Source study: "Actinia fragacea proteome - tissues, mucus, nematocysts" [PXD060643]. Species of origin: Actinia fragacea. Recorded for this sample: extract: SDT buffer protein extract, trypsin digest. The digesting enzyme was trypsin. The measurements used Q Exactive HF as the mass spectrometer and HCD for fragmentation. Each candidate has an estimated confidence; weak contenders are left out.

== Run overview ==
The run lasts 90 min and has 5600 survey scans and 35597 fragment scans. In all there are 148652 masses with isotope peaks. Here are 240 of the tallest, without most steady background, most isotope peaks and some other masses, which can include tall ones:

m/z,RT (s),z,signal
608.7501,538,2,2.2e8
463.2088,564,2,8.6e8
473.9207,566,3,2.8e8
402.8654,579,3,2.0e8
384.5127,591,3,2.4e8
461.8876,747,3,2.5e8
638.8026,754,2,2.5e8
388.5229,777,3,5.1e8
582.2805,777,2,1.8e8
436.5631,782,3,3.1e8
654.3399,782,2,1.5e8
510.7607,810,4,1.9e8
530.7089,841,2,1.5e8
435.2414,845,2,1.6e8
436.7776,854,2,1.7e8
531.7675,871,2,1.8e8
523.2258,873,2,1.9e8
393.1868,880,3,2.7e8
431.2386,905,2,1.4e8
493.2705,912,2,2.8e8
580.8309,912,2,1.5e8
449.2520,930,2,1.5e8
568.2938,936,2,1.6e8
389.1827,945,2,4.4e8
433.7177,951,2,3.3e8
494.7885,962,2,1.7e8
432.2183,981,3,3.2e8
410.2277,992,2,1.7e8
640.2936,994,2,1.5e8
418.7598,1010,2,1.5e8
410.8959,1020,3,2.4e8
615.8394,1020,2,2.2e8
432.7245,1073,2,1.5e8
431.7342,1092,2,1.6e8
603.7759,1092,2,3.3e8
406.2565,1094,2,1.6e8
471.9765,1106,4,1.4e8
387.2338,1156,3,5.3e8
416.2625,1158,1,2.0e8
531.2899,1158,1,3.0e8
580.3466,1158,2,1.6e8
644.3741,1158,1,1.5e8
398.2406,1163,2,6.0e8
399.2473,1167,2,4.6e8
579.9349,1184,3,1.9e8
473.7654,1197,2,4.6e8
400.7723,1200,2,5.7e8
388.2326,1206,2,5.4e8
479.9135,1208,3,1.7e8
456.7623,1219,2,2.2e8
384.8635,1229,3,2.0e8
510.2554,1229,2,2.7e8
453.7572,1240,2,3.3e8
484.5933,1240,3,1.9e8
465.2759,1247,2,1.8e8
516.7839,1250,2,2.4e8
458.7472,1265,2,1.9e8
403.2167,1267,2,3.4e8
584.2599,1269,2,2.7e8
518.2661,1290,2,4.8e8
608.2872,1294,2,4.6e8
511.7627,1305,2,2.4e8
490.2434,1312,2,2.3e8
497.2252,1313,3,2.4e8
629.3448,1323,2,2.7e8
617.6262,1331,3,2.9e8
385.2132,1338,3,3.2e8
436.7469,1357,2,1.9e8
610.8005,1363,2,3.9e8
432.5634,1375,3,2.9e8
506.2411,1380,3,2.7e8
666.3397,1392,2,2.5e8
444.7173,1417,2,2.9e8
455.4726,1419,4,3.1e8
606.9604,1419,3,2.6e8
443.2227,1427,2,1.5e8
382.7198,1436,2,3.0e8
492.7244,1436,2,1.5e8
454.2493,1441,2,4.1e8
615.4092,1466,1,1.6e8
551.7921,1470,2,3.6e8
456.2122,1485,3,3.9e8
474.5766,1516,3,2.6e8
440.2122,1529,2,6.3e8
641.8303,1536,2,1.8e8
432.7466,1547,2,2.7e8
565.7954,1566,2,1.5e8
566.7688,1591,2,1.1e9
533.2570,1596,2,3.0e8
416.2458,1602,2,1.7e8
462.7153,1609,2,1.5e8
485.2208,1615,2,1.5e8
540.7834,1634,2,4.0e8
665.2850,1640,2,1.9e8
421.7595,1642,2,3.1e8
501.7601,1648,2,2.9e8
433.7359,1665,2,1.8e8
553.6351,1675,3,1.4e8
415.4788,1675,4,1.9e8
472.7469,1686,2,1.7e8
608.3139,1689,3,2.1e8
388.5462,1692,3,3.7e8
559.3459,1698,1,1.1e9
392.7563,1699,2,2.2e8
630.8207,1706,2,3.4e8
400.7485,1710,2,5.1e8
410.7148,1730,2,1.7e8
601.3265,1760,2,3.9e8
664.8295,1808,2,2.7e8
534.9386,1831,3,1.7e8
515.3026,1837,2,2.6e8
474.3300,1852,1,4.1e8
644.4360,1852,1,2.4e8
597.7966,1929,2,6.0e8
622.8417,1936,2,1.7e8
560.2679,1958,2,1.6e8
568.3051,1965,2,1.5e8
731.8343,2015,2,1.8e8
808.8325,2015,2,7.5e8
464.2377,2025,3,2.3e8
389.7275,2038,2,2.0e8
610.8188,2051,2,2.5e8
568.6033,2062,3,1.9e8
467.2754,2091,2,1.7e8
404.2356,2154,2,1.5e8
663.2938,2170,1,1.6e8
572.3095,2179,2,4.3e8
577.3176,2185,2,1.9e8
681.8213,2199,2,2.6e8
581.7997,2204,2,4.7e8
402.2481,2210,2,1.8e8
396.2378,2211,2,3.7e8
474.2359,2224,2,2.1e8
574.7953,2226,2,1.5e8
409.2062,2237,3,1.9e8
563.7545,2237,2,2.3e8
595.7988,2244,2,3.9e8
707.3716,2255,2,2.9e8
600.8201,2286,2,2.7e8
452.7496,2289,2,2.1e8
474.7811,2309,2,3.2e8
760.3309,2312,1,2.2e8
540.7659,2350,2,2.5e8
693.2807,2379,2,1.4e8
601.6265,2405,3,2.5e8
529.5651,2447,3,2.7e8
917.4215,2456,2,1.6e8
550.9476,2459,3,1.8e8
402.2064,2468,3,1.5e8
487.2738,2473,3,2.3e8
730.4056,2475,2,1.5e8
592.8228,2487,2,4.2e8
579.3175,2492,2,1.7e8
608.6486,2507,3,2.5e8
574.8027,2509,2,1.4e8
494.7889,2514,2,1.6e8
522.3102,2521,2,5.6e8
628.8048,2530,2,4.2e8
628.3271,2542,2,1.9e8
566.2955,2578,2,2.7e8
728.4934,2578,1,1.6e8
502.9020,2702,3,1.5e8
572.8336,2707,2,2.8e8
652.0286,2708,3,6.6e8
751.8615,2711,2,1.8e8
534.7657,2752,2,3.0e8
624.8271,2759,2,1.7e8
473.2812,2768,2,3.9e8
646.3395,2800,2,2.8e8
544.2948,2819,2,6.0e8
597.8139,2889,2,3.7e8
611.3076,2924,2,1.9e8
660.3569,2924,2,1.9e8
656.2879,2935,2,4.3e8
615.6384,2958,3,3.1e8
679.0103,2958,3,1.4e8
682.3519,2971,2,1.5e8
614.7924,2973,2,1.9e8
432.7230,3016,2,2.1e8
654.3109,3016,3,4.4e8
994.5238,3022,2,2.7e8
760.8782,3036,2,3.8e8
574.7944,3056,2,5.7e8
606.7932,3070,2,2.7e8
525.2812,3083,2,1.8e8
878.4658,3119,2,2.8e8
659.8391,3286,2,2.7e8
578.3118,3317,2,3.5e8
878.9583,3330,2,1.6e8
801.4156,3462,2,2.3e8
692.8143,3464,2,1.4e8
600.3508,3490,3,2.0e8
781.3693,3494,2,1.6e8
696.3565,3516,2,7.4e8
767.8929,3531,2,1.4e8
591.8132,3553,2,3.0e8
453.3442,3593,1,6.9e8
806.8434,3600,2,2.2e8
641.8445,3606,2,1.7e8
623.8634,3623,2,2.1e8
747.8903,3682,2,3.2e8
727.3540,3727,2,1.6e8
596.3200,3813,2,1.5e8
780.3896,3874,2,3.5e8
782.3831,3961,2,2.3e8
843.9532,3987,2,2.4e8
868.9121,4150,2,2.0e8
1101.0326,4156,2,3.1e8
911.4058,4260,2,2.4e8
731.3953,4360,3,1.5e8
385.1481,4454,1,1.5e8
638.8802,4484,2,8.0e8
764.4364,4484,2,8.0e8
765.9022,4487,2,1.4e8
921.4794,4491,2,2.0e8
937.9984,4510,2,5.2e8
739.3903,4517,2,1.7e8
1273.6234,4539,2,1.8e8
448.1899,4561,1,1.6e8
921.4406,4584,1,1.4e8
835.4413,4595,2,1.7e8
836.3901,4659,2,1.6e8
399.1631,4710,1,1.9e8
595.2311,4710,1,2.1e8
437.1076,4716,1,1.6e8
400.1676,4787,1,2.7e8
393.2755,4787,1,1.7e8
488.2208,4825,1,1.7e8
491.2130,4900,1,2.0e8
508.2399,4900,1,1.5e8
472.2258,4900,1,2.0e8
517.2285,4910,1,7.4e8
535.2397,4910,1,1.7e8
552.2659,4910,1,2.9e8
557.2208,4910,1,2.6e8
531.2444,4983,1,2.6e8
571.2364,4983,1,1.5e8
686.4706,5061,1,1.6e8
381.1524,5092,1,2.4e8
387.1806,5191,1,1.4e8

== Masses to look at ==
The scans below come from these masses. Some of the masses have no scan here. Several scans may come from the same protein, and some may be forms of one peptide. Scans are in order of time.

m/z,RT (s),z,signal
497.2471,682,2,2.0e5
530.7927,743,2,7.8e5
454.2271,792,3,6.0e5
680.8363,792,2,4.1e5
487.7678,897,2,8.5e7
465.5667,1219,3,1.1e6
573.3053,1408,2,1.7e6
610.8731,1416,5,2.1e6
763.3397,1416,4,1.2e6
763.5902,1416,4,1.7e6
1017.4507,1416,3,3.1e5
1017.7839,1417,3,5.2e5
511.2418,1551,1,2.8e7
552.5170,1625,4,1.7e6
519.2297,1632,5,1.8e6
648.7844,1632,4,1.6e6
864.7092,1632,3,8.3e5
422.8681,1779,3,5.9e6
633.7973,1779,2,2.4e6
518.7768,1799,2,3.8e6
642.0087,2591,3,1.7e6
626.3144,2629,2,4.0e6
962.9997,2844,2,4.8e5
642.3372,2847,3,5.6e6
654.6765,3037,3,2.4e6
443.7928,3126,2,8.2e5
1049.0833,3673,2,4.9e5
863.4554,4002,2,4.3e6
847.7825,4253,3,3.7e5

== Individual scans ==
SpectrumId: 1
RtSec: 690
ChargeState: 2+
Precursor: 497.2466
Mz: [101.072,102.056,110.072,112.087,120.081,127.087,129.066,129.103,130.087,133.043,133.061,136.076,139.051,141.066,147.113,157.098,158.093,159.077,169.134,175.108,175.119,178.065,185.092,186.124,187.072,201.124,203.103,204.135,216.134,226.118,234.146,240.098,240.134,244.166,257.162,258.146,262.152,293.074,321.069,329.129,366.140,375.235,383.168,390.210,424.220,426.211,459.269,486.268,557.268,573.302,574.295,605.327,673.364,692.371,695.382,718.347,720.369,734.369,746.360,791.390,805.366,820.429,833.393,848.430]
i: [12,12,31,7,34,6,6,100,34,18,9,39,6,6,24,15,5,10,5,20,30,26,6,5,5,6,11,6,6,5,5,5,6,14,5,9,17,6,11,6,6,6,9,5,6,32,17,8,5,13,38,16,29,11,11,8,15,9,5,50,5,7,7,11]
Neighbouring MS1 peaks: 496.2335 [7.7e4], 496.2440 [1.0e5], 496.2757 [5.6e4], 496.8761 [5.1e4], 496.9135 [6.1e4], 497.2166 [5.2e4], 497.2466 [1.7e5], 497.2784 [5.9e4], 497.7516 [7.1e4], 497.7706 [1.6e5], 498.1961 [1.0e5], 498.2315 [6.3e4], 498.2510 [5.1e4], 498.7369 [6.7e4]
Leading candidate: TTGETEISR - very strong
From: Uncharacterized protein LOC116290795 (LOC116290795, A0A6P8HBD5, Actinia tenebrosa)
Fragment ions:
- 175.119: y1
- 262.152: y2
- 375.235: y3
- 605.327: y5
- 734.369: y6
- 791.390: y7
- 203.103: b2
- 158.093: y1-NH3
- 486.268: y4-H2O
- 185.092: b2-H2O
- 175.108: a2
- 102.056: imm. E
- 112.087: imm. R-NH3

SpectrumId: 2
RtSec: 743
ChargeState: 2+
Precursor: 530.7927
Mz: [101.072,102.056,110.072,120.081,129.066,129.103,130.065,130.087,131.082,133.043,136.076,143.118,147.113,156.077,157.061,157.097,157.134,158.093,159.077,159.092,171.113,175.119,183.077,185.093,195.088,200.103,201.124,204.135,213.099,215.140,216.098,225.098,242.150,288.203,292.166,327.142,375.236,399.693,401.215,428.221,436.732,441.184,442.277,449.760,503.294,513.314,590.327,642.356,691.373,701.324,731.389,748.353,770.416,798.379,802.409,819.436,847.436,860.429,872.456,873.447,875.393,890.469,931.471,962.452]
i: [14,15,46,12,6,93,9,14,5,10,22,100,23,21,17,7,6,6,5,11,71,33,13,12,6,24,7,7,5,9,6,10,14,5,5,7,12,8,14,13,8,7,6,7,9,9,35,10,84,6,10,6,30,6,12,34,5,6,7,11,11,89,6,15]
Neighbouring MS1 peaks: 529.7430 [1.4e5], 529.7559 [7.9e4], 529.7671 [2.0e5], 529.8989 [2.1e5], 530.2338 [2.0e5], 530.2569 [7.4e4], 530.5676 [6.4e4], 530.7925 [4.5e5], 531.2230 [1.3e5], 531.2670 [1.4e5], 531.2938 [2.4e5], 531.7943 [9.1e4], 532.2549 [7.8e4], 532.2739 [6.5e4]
Leading candidate: AVAQTSQSIR - very strong
From: Uncharacterized protein LOC116289233 (LOC116289233, A0A6P8H9Z6, Actinia tenebrosa)
Fragment ions:
- 175.119: y1
- 288.203: y2
- 375.236: y3
- 503.294: y4
- 590.327: y5
- 691.373: y6
- 819.436: y7
- 890.469: y8
- 171.113: b2
- 242.150: b3
- 158.093: y1-NH3
- 802.409: y7-NH3
- 401.215: y7-H2O++
- 872.456: y8-H2O
- 873.447: y8-NH3
- 436.732: y8-H2O++
- 143.118: a2
- 200.103: int AQ
- 201.124: int SI
- 216.098: int SQ
- 101.072: imm. Q

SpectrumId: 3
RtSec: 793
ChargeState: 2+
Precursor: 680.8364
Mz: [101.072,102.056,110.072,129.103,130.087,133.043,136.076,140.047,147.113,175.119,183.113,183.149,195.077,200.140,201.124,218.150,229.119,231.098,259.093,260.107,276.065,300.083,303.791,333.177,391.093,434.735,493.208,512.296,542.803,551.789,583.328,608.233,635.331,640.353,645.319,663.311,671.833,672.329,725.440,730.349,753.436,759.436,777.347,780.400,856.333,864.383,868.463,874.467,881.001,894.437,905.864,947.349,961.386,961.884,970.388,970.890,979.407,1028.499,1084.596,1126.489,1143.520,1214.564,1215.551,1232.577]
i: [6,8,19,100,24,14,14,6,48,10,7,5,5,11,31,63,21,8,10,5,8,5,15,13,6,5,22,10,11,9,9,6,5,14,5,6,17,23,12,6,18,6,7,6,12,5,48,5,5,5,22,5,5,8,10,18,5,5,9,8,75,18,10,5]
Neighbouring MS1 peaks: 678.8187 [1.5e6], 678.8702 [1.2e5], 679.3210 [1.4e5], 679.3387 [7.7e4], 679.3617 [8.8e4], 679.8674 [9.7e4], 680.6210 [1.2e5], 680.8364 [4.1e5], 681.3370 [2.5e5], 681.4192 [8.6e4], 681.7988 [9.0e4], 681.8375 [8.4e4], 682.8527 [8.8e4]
Leading candidate: RLNQAGIDC[+57.0215]DAK - very strong
From: COMM domain-containing protein 6 (LOC116291871, A0A6P8HQM6, Actinia tenebrosa)
Fragment ions:
- 147.113: y1
- 218.150: y2
- 333.177: y3
- 493.208: y4
- 608.233: y5
- 512.296: b4
- 583.328: b5
- 640.353: b6
- 753.436: b7
- 868.463: b8
- 434.735: b8++
- 1028.499: b9
- 1143.520: b10
- 1214.564: b11
- 129.103: y1-H2O
- 130.087: y1-NH3
- 200.140: y2-H2O
- 201.124: y2-NH3
- 1126.489: b10-NH3
- 725.440: a7
- 671.833: p-H2O++
- 672.329: p-NH3++
- 229.119: int ID
- 276.065: int DC[+57.0215]
- 391.093: int DC[+57.0215]D
- 101.072: imm. Q
- 133.043: imm. C(cam)

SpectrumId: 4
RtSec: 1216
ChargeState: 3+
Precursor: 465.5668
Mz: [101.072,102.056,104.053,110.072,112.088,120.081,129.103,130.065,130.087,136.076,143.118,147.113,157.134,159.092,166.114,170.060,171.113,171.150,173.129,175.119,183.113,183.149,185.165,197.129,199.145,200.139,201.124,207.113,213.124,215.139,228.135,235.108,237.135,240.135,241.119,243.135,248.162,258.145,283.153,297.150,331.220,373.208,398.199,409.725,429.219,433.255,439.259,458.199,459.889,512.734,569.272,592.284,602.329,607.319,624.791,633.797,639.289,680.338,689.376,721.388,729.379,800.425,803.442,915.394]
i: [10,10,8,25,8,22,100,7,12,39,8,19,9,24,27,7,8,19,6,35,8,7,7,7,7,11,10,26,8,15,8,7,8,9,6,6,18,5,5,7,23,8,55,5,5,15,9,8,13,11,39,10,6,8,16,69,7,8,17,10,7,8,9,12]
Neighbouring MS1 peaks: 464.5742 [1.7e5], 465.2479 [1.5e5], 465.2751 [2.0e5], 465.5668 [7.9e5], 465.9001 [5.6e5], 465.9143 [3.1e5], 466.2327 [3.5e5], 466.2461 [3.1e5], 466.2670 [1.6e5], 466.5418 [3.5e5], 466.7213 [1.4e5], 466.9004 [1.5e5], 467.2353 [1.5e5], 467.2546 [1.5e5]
Leading candidate: KELNDWYDRR - very strong
From: Clathrin light chain (LOC116291956, A0A6P8HQW3, Actinia tenebrosa)
Fragment ions:
- 175.119: y1
- 331.220: y2
- 166.114: y2++
- 398.199: y5++
- 512.734: y7++
- 569.272: y8++
- 633.797: y9++
- 258.145: b2
- 429.219: y3-NH3
- 592.284: y4-NH3
- 624.791: y9-H2O++
- 240.135: b2-H2O
- 241.119: b2-NH3
- 459.889: p-NH3+++
- 102.056: imm. E
- 112.088: imm. R-NH3
- 136.076: imm. Y
- 159.092: imm. W

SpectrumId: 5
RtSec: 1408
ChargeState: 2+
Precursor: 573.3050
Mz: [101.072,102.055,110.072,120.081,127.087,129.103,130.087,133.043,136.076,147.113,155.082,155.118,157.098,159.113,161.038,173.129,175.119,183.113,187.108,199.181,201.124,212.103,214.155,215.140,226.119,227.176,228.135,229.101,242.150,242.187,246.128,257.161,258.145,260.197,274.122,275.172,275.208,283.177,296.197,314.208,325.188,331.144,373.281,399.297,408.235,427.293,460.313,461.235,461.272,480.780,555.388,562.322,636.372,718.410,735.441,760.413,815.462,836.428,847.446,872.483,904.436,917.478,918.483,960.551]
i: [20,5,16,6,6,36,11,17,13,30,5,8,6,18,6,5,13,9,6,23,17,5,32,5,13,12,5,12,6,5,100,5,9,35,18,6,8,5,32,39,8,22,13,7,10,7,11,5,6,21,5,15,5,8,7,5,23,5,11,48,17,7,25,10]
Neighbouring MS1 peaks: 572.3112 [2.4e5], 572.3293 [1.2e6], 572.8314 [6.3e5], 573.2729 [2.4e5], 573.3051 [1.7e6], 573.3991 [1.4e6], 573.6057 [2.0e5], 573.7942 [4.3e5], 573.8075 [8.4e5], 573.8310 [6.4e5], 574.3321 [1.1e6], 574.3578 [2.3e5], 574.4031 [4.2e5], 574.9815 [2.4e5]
Leading candidate: C[+57.0215]LGPGVTSVQK - very strong
From: Uncharacterized protein LOC116301573 (LOC116301573, A0A6P8IJ49, Actinia tenebrosa)
Fragment ions:
- 147.113: y1
- 275.172: y2
- 461.272: y4
- 562.322: y5
- 718.410: y7
- 815.462: y8
- 408.235: y8++
- 872.483: y9
- 274.122: b2
- 331.144: b3
- 129.103: y1-H2O
- 130.087: y1-NH3
- 257.161: y2-H2O
- 258.145: y2-NH3
- 133.043: a1
- 246.128: a2
- 212.103: int GPG
- 325.188: int LGPG
- 101.072: imm. Q

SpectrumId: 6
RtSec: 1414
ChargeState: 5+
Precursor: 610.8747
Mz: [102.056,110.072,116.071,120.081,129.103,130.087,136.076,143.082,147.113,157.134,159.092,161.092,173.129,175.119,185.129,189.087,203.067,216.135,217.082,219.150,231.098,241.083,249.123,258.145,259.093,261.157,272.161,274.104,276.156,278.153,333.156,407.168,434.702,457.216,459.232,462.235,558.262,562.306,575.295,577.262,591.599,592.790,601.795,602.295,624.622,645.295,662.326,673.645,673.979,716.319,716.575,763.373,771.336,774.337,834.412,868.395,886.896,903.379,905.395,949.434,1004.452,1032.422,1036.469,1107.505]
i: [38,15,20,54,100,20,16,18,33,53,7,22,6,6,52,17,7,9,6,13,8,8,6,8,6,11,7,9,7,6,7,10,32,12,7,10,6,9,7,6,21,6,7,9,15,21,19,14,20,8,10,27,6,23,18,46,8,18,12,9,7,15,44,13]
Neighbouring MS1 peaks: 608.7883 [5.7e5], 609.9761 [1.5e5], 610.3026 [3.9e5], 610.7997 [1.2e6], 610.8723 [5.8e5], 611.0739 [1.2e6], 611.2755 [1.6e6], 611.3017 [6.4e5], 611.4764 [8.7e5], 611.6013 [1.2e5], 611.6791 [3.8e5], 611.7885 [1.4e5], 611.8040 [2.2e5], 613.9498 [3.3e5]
Leading candidate: STNRADEEEFVSDRDDTSKPGHDWEK - very strong
From: Clathrin light chain (LOC116291956, A0A6P8HQW3, Actinia tenebrosa)
Fragment ions:
- 147.113: y1
- 276.156: y2
- 462.235: y3
- 577.262: y4
- 771.336: y6
- 868.395: y7
- 434.702: y7++
- 592.790: y10++
- 886.896: y15++
- 591.599: y15+++
- 624.622: y16+++
- 673.645: y17+++
- 189.087: b2
- 459.232: b4
- 645.295: b6
- 774.337: b7
- 903.379: b8
- 1032.422: b9
- 129.103: y1-H2O
- 130.087: y1-NH3
- 258.145: y2-H2O
- 161.092: a2
- 407.168: int PGHD
- 457.216: int NRAD
- 102.056: imm. E
- 110.072: imm. H
- 120.081: imm. F
- 159.092: imm. W
- 673.979: y17+++ 13C
Looks chimeric with: LASDATSWQNK [z=2] - b2 185.129, y2 261.157, b3 272.161, y4 575.295, y5 662.326, y6 763.373, y7 834.412, y8 949.434, y9 1036.469, y10 1107.505

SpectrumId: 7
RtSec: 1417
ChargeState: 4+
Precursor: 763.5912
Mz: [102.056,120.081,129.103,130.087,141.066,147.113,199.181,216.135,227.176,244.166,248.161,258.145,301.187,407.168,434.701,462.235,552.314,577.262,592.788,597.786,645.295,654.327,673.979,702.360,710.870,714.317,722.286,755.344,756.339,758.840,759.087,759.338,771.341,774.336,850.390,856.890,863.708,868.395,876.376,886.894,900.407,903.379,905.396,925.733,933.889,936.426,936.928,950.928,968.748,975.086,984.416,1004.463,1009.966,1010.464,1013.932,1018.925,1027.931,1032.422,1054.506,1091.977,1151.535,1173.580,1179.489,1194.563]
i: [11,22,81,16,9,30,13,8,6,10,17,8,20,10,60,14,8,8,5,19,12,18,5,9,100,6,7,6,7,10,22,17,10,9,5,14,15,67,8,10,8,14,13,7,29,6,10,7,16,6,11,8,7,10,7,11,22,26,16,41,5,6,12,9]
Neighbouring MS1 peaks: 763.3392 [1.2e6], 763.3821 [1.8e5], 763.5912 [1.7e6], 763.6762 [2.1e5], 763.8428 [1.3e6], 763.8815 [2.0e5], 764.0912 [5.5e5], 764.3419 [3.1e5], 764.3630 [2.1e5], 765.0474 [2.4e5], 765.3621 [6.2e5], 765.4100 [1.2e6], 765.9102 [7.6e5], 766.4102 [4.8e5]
Leading candidate: STNRADEEEFVSDRDDTSKPGHDWEK via the M+1 peak - very strong
From: Clathrin light chain (LOC116291956, A0A6P8HQW3, Actinia tenebrosa)
Fragment ions:
- 147.113: y1
- 462.235: y3
- 577.262: y4
- 714.317: y5
- 771.341: y6
- 868.395: y7
- 434.701: y7++
- 592.788: y10++
- 886.894: y15++
- 936.426: y16++
- 1009.966: y17++
- 645.295: b6
- 774.336: b7
- 903.379: b8
- 1032.422: b9
- 1179.489: b10
- 876.376: b15++
- 933.889: b16++
- 984.416: b17++
- 1027.931: b18++
- 1091.977: b19++
- 863.708: b23+++
- 925.733: b24+++
- 968.748: b25+++
- 129.103: y1-H2O
- 130.087: y1-NH3
- 258.145: y2-H2O
- 850.390: y7-H2O
- 1018.925: b18-H2O++
- 758.840: p-H2O++++
- 759.087: p-NH3++++
- 216.135: int SK
- 407.168: int PGHD
- 722.286: int PGHDWE
- 102.056: imm. E
- 120.081: imm. F
- 759.338: p-NH3++++ 13C
- 936.928: y16++ 13C
- 1010.464: y17++ 13C

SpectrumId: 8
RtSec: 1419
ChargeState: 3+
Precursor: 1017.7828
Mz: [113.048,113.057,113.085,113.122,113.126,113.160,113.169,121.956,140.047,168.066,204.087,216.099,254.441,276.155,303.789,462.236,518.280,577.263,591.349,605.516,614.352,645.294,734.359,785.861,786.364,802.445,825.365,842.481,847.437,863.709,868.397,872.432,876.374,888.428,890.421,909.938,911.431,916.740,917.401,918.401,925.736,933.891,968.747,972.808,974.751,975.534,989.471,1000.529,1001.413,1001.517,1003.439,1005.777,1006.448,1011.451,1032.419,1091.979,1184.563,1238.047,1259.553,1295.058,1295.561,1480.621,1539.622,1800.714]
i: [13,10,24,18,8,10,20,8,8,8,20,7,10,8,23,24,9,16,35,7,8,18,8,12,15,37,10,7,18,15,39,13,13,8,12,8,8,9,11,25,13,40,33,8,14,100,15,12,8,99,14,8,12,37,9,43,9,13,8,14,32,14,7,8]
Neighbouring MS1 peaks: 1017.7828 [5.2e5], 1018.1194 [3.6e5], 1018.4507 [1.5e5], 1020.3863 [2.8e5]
Leading candidate: STNRADEEEFVSDRDDTSKPGHDWEK via the M+1 peak - strong
From: Clathrin light chain (LOC116291956, A0A6P8HQW3, Actinia tenebrosa)
Fragment ions:
- 276.155: y2
- 462.236: y3
- 577.263: y4
- 868.397: y7
- 1184.563: y10
- 785.861: y13++
- 916.740: y23+++
- 645.294: b6
- 1032.419: b9
- 1480.621: b13
- 876.374: b15++
- 933.891: b16++
- 1091.979: b19++
- 1295.058: b23++
- 1011.451: p-H2O+++
- 786.364: y13++ 13C
- 1295.561: b23++ 13C

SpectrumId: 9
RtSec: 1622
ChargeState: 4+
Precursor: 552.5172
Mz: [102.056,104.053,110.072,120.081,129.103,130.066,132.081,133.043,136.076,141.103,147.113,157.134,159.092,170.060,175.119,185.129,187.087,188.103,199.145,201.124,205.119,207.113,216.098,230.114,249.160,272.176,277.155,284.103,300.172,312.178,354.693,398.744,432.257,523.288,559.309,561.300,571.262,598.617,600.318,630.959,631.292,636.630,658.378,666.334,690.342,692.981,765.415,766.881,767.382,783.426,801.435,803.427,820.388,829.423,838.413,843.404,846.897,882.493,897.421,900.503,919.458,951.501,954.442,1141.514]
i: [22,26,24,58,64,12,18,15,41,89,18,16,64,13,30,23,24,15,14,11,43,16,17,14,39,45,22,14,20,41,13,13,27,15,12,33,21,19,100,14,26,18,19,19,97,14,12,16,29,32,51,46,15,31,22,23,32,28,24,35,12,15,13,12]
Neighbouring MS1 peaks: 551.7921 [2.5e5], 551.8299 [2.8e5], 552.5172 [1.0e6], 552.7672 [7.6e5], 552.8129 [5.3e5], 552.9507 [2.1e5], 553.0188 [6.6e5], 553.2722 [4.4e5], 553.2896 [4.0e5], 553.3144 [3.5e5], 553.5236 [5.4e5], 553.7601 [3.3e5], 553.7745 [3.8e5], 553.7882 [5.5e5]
Leading candidate: LWNTC[+57.0215]DEKDNKIEEGTVR - very strong
From: DBH-like monooxygenase protein 1 homolog (LOC116309060, A0A6P8J5S0, Actinia tenebrosa)
Fragment ions:
- 175.119: y1
- 432.257: y4
- 561.300: y5
- 690.342: y6
- 803.427: y7
- 523.288: y9++
- 766.881: y13++
- 846.897: y14++
- 897.421: y15++
- 598.617: y15+++
- 954.442: y16++
- 636.630: y16+++
- 300.172: b2
- 272.176: a2
- 102.056: imm. E
- 133.043: imm. C(cam)
- 159.092: imm. W
- 767.382: y13++ 13C

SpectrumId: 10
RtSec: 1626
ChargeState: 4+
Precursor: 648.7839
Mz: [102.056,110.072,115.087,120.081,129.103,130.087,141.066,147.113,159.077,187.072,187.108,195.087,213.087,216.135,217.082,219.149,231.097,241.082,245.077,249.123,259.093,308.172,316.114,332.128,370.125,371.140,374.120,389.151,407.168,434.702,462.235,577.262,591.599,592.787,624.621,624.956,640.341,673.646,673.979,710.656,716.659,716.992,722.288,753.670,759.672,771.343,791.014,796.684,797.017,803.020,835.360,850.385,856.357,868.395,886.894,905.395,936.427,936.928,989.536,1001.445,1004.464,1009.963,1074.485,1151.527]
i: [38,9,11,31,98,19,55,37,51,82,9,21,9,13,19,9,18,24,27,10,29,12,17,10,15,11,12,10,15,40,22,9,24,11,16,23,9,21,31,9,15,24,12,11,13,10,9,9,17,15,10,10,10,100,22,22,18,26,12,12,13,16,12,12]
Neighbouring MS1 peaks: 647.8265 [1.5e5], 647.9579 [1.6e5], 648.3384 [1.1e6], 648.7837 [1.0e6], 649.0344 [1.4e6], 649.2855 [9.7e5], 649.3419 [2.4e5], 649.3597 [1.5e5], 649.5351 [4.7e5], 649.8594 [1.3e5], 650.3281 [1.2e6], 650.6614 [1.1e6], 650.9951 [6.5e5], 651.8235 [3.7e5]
Relative to scan 6, the neutral mass is about 458.23 Da lighter. The peaks in common include scan 6's y6, y7, y7++, y10++, y15++, y15+++, y16+++ and y17+++. Moved by the same mass: that scan's b7 to 316.114 (b3 here).
Leading candidate: ADEEEFVSDRDDTSKPGHDWEK - very strong
From: Clathrin light chain (LOC116291956, A0A6P8HQW3, Actinia tenebrosa)
Fragment ions:
- 147.113: y1
- 462.235: y3
- 577.262: y4
- 771.343: y6
- 868.395: y7
- 434.702: y7++
- 592.787: y10++
- 886.894: y15++
- 591.599: y15+++
- 936.427: y16++
- 624.621: y16+++
- 1009.963: y17++
- 673.646: y17+++
- 1074.485: y18++
- 716.659: y18+++
- 759.672: y19+++
- 187.072: b2
- 316.114: b3
- 129.103: y1-H2O
- 130.087: y1-NH3
- 850.385: y7-H2O
- 1001.445: y17-NH3++
- 159.077: a2
- 187.108: int VS
- 195.087: int GH
- 216.135: int SK
- 217.082: int DT
- 231.097: int EE-CO
- 241.082: int EE-H2O
- 245.077: int DE
- 259.093: int EE
- 374.120: int DEE
- 407.168: int PGHD
- 722.288: int PGHDWE
- 102.056: imm. E
- 110.072: imm. H
- 120.081: imm. F
- 624.956: y16+++ 13C
- 673.979: y17+++ 13C
- 716.992: y18+++ 13C
- 936.928: y16++ 13C

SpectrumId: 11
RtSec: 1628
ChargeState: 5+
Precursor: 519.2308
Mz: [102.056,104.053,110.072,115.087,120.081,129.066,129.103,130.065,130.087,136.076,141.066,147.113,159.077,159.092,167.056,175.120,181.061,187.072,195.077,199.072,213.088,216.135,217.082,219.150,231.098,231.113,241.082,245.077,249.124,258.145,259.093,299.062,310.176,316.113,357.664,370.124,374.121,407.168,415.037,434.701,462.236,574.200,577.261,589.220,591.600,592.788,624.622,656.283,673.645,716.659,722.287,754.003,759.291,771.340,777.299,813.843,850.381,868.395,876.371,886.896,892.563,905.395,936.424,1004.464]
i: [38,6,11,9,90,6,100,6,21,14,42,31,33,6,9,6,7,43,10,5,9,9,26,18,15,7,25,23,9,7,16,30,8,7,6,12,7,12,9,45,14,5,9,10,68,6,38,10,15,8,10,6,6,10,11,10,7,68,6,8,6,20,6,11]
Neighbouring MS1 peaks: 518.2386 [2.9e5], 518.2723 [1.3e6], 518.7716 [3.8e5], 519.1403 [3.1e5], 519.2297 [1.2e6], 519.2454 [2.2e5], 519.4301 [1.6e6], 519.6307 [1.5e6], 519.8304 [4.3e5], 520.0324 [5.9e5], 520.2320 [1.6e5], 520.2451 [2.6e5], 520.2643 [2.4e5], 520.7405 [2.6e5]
The same neutral mass as scan 10, in a different charge state and at about the same time. Shared peaks include scan 10's y7++, y10++, y15++, y15+++, y16++, y16+++, y17+++ and y18+++.
Leading candidate: ADEEEFVSDRDDTSKPGHDWEK - very strong
From: Clathrin light chain (LOC116291956, A0A6P8HQW3, Actinia tenebrosa)
Fragment ions:
- 147.113: y1
- 462.236: y3
- 577.261: y4
- 357.664: y5++
- 771.340: y6
- 868.395: y7
- 434.701: y7++
- 592.788: y10++
- 886.896: y15++
- 591.600: y15+++
- 936.424: y16++
- 624.622: y16+++
- 673.645: y17+++
- 716.659: y18+++
- 187.072: b2
- 316.113: b3
- 574.200: b5
- 129.103: y1-H2O
- 130.087: y1-NH3
- 258.145: y2-H2O
- 850.381: y7-H2O
- 159.077: a2
- 199.072: int DT-H2O
- 216.135: int SK
- 217.082: int DT
- 231.098: int EE-CO
- 241.082: int EE-H2O
- 245.077: int DE
- 259.093: int EE
- 374.121: int DEE
- 407.168: int PGHD
- 722.287: int PGHDWE
- 102.056: imm. E
- 110.072: imm. H
- 120.081: imm. F
- 159.092: imm. W

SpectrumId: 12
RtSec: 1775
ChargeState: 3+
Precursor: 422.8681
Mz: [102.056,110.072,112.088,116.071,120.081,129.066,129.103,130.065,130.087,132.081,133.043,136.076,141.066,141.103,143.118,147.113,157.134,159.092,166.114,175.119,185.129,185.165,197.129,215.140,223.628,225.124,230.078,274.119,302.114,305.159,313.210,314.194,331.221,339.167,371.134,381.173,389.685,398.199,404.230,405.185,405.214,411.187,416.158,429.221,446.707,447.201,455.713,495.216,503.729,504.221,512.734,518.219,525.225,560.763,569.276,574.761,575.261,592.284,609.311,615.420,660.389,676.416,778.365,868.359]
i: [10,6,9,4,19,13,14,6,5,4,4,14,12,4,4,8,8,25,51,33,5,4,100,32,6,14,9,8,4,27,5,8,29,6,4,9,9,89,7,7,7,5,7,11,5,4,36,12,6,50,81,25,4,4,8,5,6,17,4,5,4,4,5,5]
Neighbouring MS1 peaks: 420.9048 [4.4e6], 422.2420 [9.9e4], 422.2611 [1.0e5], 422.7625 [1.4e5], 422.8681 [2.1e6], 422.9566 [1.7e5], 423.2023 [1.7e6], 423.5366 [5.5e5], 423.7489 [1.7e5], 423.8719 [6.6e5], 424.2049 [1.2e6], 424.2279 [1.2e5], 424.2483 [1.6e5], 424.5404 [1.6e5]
Against scan 4, the neutral mass is about 128.10 Da lighter. Shared peaks include scan 4's y1, y2, y2++, y5++, y7++ and y8++.
Leading candidate: ELNDWYDRR - very strong
From: Clathrin light chain (LOC116291956, A0A6P8HQW3, Actinia tenebrosa)
Fragment ions:
- 175.119: y1
- 331.221: y2
- 166.114: y2++
- 223.628: y3++
- 609.311: y4
- 305.159: y4++
- 398.199: y5++
- 455.713: y6++
- 512.734: y7++
- 569.276: y8++
- 313.210: y2-H2O
- 314.194: y2-NH3
- 429.221: y3-NH3
- 592.284: y4-NH3
- 778.365: y5-NH3
- 389.685: y5-NH3++
- 446.707: y6-H2O++
- 447.201: y6-NH3++
- 503.729: y7-H2O++
- 504.221: y7-NH3++
- 560.763: y8-NH3++
- 225.124: b2-H2O
- 339.167: b3-H2O
- 102.056: a1
- 215.140: a2
- 230.078: int ND
- 274.119: int DW-CO
- 302.114: int DW
- 416.158: int NDW
- 112.088: imm. R-NH3
- 136.076: imm. Y
- 159.092: imm. W

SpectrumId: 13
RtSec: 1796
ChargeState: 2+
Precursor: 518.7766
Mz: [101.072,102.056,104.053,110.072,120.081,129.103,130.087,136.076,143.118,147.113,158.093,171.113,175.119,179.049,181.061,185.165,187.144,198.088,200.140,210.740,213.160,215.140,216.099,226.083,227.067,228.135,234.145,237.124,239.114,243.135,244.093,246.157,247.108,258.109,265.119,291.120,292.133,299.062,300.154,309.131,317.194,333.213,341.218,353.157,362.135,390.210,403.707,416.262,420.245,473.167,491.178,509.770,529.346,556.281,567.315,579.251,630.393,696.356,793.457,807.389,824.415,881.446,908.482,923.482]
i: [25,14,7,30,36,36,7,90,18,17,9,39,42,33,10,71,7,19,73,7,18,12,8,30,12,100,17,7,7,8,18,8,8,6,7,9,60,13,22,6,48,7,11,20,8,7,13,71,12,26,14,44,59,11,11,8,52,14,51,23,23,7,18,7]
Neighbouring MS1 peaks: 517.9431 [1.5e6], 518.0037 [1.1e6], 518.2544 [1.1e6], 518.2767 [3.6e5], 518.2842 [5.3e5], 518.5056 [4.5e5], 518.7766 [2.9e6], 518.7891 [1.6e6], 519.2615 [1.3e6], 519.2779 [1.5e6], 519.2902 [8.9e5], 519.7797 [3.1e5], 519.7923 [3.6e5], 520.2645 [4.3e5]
Leading candidate: QDYTLVAAR - very strong
From: DBH-like monooxygenase protein 1 homolog (LOC116309060, A0A6P8J5S0, Actinia tenebrosa)
Fragment ions:
- 175.119: y1
- 246.157: y2
- 317.194: y3
- 416.262: y4
- 529.346: y5
- 630.393: y6
- 793.457: y7
- 908.482: y8
- 244.093: b2
- 158.093: y1-NH3
- 226.083: b2-H2O
- 227.067: b2-NH3
- 491.178: b4-NH3
- 101.072: a1
- 216.099: a2
- 509.770: p-H2O++
- 136.076: imm. Y

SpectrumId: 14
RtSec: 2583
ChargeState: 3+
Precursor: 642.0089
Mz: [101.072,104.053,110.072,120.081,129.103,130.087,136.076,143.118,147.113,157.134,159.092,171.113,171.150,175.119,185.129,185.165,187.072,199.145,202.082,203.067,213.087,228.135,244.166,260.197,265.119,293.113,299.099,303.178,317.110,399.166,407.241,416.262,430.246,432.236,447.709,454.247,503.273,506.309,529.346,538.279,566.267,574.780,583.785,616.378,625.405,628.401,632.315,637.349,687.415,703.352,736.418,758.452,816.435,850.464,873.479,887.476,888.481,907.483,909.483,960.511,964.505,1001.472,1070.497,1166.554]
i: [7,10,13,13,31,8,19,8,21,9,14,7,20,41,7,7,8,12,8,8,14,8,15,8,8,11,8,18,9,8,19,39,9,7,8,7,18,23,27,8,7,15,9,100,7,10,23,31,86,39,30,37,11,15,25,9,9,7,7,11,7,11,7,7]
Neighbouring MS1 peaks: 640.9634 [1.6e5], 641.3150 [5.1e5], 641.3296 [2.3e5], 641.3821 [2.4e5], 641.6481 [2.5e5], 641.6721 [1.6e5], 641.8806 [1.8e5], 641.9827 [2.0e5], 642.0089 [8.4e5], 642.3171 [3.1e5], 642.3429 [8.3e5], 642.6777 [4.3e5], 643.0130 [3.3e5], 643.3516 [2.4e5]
Leading candidate: VVAHVMVNGGSDAASLLQR - very strong
From: Basic proline-rich protein-like (LOC116304569, A0A6P8IVP7, Actinia tenebrosa)
Fragment ions:
- 175.119: y1
- 303.178: y2
- 416.262: y3
- 529.346: y4
- 616.378: y5
- 687.415: y6
- 758.452: y7
- 873.479: y8
- 960.511: y9
- 199.145: b2
- 407.241: b4
- 506.309: b5
- 637.349: b6
- 736.418: b7
- 850.464: b8
- 907.483: b9
- 454.247: b9++
- 964.505: b10
- 1166.554: b12
- 583.785: b12++
- 574.780: b12-H2O++
- 171.150: a2
- 143.118: int VA-CO
- 171.113: int VA
- 187.072: int DA
- 202.082: int GGS
- 203.067: int SD
- 317.110: int GGSD
- 101.072: imm. Q
- 104.053: imm. M
- 110.072: imm. H

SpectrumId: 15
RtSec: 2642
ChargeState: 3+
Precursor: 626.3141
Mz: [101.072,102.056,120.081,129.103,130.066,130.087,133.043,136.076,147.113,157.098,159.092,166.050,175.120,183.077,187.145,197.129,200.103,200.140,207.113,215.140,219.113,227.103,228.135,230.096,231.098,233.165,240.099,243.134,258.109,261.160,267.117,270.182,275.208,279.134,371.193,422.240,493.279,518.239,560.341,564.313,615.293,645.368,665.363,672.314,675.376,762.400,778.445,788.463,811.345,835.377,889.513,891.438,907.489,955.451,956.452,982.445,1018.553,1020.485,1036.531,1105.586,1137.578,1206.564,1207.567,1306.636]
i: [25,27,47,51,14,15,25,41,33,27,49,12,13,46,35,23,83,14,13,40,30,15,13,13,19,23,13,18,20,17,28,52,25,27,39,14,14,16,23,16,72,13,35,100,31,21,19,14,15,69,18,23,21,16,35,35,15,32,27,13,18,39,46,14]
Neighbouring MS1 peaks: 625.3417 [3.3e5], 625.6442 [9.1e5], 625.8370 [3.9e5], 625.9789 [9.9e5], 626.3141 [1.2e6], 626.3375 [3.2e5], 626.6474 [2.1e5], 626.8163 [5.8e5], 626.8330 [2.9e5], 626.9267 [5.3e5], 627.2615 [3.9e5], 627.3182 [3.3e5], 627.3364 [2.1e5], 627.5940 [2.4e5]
Leading candidate: none found
Seems to contain ions of: FSETLNSVISR [z=2] - y1 175.120, y6 675.376, y7 788.463, y8 889.513, y9 1018.553, y10 1105.586

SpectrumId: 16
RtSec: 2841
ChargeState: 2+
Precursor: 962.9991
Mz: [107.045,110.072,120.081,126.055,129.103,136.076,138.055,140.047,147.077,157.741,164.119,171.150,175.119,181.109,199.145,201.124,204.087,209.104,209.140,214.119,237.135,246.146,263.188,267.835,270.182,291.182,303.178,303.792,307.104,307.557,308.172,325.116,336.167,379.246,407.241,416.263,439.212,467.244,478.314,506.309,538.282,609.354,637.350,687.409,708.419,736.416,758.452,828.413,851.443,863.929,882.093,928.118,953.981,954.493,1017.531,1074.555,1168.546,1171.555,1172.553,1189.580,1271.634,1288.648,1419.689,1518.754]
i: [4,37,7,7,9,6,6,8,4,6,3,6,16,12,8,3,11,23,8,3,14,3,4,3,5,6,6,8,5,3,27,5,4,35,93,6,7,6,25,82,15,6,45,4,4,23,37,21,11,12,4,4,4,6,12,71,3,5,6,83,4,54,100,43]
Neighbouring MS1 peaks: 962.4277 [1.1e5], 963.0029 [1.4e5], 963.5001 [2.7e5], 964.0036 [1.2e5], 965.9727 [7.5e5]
Compared with scan 14, the neutral mass is about 0.98 Da heavier. Recurring here: that scan's b5, b6, b7, y1, y2, y3, y6 and y7. Moved by the same mass: scan 14's b8 to 851.443.
Leading candidate: VVAHVMVN[+0.9840]GGSDAASLLQR - very strong
From: Basic proline-rich protein-like (LOC116304569, A0A6P8IVP7, Actinia tenebrosa)
Fragment ions:
- 175.119: y1
- 303.178: y2
- 416.263: y3
- 687.409: y6
- 758.452: y7
- 1017.531: y10
- 1074.555: y11
- 1189.580: y12
- 1288.648: y13
- 1419.689: y14
- 1518.754: y15
- 828.413: y16++
- 863.929: y17++
- 199.145: b2
- 270.182: b3
- 407.241: b4
- 506.309: b5
- 637.350: b6
- 736.416: b7
- 851.443: b8
- 1172.553: y12-NH3
- 1271.634: y13-NH3
- 171.150: a2
- 379.246: a4
- 478.314: a5
- 609.354: a6
- 708.419: a7
- 954.493: p-NH3++
- 181.109: int AH-CO
- 201.124: int SL
- 209.104: int AH
- 209.140: int HV-CO
- 237.135: int HV
- 308.172: int VAH
- 439.212: int AHVM
- 467.244: int HVMV
- 110.072: imm. H

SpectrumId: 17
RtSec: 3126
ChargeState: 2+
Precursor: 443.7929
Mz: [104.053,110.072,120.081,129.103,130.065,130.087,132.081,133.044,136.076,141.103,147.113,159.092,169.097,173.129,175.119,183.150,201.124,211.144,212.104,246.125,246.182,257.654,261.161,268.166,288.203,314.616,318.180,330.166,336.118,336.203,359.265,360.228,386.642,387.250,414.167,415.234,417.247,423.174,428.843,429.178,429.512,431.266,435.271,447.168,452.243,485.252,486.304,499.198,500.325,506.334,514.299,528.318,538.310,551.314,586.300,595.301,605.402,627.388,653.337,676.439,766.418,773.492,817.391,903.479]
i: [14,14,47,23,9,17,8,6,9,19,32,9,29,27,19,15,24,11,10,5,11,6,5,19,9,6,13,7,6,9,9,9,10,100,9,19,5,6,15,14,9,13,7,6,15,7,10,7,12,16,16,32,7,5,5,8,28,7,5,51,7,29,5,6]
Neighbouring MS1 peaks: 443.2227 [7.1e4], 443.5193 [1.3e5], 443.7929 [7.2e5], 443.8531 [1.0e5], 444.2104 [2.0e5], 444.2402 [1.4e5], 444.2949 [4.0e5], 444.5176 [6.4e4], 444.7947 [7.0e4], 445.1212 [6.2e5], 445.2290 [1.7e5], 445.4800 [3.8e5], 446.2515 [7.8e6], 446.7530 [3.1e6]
Leading candidate: LPAVFLVK - very strong
From: Thioredoxin domain-containing protein 16-like (LOC116302616, A0A6P8IN64, Actinia tenebrosa)
Fragment ions:
- 147.113: y1
- 246.182: y2
- 359.265: y3
- 506.334: y4
- 605.402: y5
- 676.439: y6
- 773.492: y7
- 387.250: y7++
- 211.144: b2
- 528.318: b5
- 129.103: y1-H2O
- 130.087: y1-NH3
- 183.150: a2
- 500.325: a5
- 141.103: int PA-CO
- 169.097: int PA
- 261.161: int FL
- 268.166: int PAV
- 318.180: int AVF
- 360.228: int VFL
- 415.234: int PAVF
- 431.266: int AVFL
- 627.388: int PAVFLV
- 120.081: imm. F

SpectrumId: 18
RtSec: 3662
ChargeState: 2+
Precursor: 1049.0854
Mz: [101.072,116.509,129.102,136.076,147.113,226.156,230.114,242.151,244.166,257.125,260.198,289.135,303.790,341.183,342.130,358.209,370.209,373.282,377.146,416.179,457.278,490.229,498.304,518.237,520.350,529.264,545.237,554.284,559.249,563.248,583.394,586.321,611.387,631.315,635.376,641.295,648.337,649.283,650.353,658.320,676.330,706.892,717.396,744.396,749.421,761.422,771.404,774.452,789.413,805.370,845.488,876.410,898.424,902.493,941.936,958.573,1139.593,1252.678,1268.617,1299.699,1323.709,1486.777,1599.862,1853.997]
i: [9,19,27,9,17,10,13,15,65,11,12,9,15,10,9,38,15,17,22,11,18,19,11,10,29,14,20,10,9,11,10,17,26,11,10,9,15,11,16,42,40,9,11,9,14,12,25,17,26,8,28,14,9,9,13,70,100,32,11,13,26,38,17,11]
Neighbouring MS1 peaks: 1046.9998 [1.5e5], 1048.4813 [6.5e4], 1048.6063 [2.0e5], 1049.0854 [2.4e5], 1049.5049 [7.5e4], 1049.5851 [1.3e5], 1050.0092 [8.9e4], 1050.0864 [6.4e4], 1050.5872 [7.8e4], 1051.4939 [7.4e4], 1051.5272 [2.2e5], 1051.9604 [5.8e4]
Leading candidate: none found

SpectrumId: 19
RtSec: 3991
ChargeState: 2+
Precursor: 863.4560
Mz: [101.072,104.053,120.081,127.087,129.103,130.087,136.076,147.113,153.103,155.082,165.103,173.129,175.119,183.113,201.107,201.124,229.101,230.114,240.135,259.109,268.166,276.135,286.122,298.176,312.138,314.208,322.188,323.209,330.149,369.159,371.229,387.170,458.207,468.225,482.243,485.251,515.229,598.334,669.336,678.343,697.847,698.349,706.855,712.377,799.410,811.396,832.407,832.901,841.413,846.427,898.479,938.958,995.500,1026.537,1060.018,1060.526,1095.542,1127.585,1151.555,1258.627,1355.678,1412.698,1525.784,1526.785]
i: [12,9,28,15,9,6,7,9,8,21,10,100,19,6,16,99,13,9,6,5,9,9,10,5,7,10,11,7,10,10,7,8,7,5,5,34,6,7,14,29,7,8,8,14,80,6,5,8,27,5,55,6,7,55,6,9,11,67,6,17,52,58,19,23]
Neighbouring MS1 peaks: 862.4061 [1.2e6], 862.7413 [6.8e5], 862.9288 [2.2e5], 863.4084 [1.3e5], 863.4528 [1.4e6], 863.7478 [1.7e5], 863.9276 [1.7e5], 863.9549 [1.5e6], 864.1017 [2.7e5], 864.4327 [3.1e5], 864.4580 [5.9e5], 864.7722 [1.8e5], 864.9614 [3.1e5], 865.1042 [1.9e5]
Leading candidate: TVLGPMTQVSNIYFR - very strong
From: Basic proline-rich protein-like (LOC116304569, A0A6P8IVP7, Actinia tenebrosa)
Fragment ions:
- 175.119: y1
- 322.188: y2
- 485.251: y3
- 598.334: y4
- 712.377: y5
- 799.410: y6
- 898.479: y7
- 1026.537: y8
- 1127.585: y9
- 1258.627: y10
- 1355.678: y11
- 678.343: y11++
- 1412.698: y12
- 706.855: y12++
- 1525.784: y13
- 201.124: b2
- 314.208: b3
- 371.229: b4
- 468.225: y3-NH3
- 669.336: y11-H2O++
- 697.847: y12-H2O++
- 183.113: b2-H2O
- 811.396: b8-NH3
- 173.129: a2
- 127.087: int GP-CO
- 155.082: int GP
- 201.107: int PM-CO
- 229.101: int PM
- 230.114: int TQ
- 268.166: int LGP
- 286.122: int GPM
- 312.138: int PMT-H2O
- 330.149: int PMT
- 387.170: int GPMT
- 458.207: int PMTQ
- 101.072: imm. Q
- 104.053: imm. M
- 120.081: imm. F
- 136.076: imm. Y
- 698.349: y12-H2O++ 13C
- 1526.785: y13 13C

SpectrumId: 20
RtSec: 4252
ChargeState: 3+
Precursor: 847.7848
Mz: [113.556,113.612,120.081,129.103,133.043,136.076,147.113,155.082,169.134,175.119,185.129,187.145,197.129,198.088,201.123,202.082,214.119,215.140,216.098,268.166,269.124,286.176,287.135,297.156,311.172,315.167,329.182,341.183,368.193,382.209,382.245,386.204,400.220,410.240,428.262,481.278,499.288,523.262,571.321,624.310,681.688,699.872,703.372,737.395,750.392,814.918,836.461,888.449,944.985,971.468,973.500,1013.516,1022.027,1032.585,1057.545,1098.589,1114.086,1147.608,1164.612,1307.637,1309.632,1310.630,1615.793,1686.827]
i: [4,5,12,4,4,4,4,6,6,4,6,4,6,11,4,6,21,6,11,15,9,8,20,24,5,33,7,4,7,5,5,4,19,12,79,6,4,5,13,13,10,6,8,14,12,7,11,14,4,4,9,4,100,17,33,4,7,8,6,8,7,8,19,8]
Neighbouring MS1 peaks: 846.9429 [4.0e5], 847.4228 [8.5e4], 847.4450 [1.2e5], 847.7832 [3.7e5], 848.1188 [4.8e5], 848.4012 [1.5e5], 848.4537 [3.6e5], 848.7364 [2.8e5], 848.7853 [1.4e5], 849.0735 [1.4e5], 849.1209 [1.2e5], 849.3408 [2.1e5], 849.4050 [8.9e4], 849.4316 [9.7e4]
Leading candidate: VNTIAPGLFETPMFVAGRPDPVGR - strong
From: 3-hydroxyacyl-CoA dehydrogenase type-2 (LOC116304315, A0A6P8IUN6, Actinia tenebrosa)
Fragment ions:
- 175.119: y1
- 428.262: y4
- 699.872: y13++
- 750.392: y14++
- 814.918: y15++
- 888.449: y16++
- 944.985: y17++
- 973.500: y18++
- 1022.027: y19++
- 1114.086: y21++
- 1164.612: y22++
- 214.119: b2
- 315.167: b3
- 499.288: b5
- 1057.545: b20++
- 1013.516: y19-NH3++
- 297.156: b3-H2O
- 410.240: b4-H2O
- 481.278: b5-H2O
- 155.082: int PG
- 169.134: int PV-CO
- 185.129: int IA
- 187.145: int TI-CO
- 197.129: int PV
- 198.088: int NT-H2O
- 215.140: int TI
- 216.098: int NT
- 268.166: int PGL
- 286.176: int TIA
- 311.172: int NTI-H2O
- 329.182: int NTI
- 400.220: int NTIA
- 120.081: imm. F

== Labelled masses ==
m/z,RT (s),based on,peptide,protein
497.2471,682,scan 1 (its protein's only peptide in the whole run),TTGETEISR,Uncharacterized protein LOC116290795 (A0A6P8HBD5) (rests on one peptide)
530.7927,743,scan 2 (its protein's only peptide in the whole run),AVAQTSQSIR,Uncharacterized protein LOC116289233 (A0A6P8H9Z6) (rests on one peptide)
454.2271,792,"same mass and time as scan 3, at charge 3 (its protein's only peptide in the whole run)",RLNQAGIDC[+57.0215]DAK,COMM domain-containing protein 6 (A0A6P8HQM6) (rests on one peptide)
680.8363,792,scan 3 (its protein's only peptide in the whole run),RLNQAGIDC[+57.0215]DAK,COMM domain-containing protein 6 (A0A6P8HQM6) (rests on one peptide)
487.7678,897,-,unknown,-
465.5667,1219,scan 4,KELNDWYDRR,Clathrin light chain (A0A6P8HQW3)
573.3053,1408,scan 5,C[+57.0215]LGPGVTSVQK,Uncharacterized protein LOC116301573 (A0A6P8IJ49)
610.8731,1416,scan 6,STNRADEEEFVSDRDDTSKPGHDWEK,Clathrin light chain (A0A6P8HQW3)
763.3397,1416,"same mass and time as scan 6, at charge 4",STNRADEEEFVSDRDDTSKPGHDWEK,Clathrin light chain (A0A6P8HQW3)
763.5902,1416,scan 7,STNRADEEEFVSDRDDTSKPGHDWEK via the M+1 peak,Clathrin light chain (A0A6P8HQW3)
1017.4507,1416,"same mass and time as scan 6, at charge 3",STNRADEEEFVSDRDDTSKPGHDWEK,Clathrin light chain (A0A6P8HQW3)
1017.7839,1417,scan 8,STNRADEEEFVSDRDDTSKPGHDWEK via the M+1 peak,Clathrin light chain (A0A6P8HQW3)
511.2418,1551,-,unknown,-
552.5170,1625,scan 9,LWNTC[+57.0215]DEKDNKIEEGTVR,DBH-like monooxygenase protein 1 homolog (A0A6P8J5S0)
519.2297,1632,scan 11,ADEEEFVSDRDDTSKPGHDWEK,Clathrin light chain (A0A6P8HQW3)
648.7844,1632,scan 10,ADEEEFVSDRDDTSKPGHDWEK,Clathrin light chain (A0A6P8HQW3)
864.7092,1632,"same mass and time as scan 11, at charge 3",ADEEEFVSDRDDTSKPGHDWEK,Clathrin light chain (A0A6P8HQW3)
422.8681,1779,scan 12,ELNDWYDRR,Clathrin light chain (A0A6P8HQW3)
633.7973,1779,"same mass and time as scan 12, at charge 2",ELNDWYDRR,Clathrin light chain (A0A6P8HQW3)
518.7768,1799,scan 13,QDYTLVAAR,DBH-like monooxygenase protein 1 homolog (A0A6P8J5S0)
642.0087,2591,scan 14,VVAHVMVNGGSDAASLLQR,Basic proline-rich protein-like (A0A6P8IVP7)
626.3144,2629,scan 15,unknown,-
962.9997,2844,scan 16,VVAHVMVN[+0.9840]GGSDAASLLQR,Basic proline-rich protein-like (A0A6P8IVP7)
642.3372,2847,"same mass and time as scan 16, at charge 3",VVAHVMVN[+0.9840]GGSDAASLLQR,Basic proline-rich protein-like (A0A6P8IVP7)
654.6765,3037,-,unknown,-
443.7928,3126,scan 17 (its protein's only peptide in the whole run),LPAVFLVK,Thioredoxin domain-containing protein 16-like (A0A6P8IN64) (rests on one peptide)
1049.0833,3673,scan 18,unknown,-
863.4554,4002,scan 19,TVLGPMTQVSNIYFR,Basic proline-rich protein-like (A0A6P8IVP7)
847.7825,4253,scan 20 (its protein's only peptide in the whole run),VNTIAPGLFETPMFVAGRPDPVGR,3-hydroxyacyl-CoA dehydrogenase type-2 (A0A6P8IUN6) (rests on one peptide)

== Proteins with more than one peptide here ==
- Scans 4, 6, 7, 8, 10, 11 and 12: 4 peptides of Clathrin light chain (LOC116291956, A0A6P8HQW3, Actinia tenebrosa). These scans cover residues 122-131 and 140-165 of its 201 residues.
- Scans 9 and 13: 2 peptides of DBH-like monooxygenase protein 1 homolog (LOC116309060, A0A6P8J5S0, Actinia tenebrosa). These scans cover residues 80-88 and 101-118 of its 587 residues.
- Scans 14, 16 and 19: 2 peptides of Basic proline-rich protein-like (LOC116304569, A0A6P8IVP7, Actinia tenebrosa). These scans cover residues 234-248 and 262-280 of its 302 residues.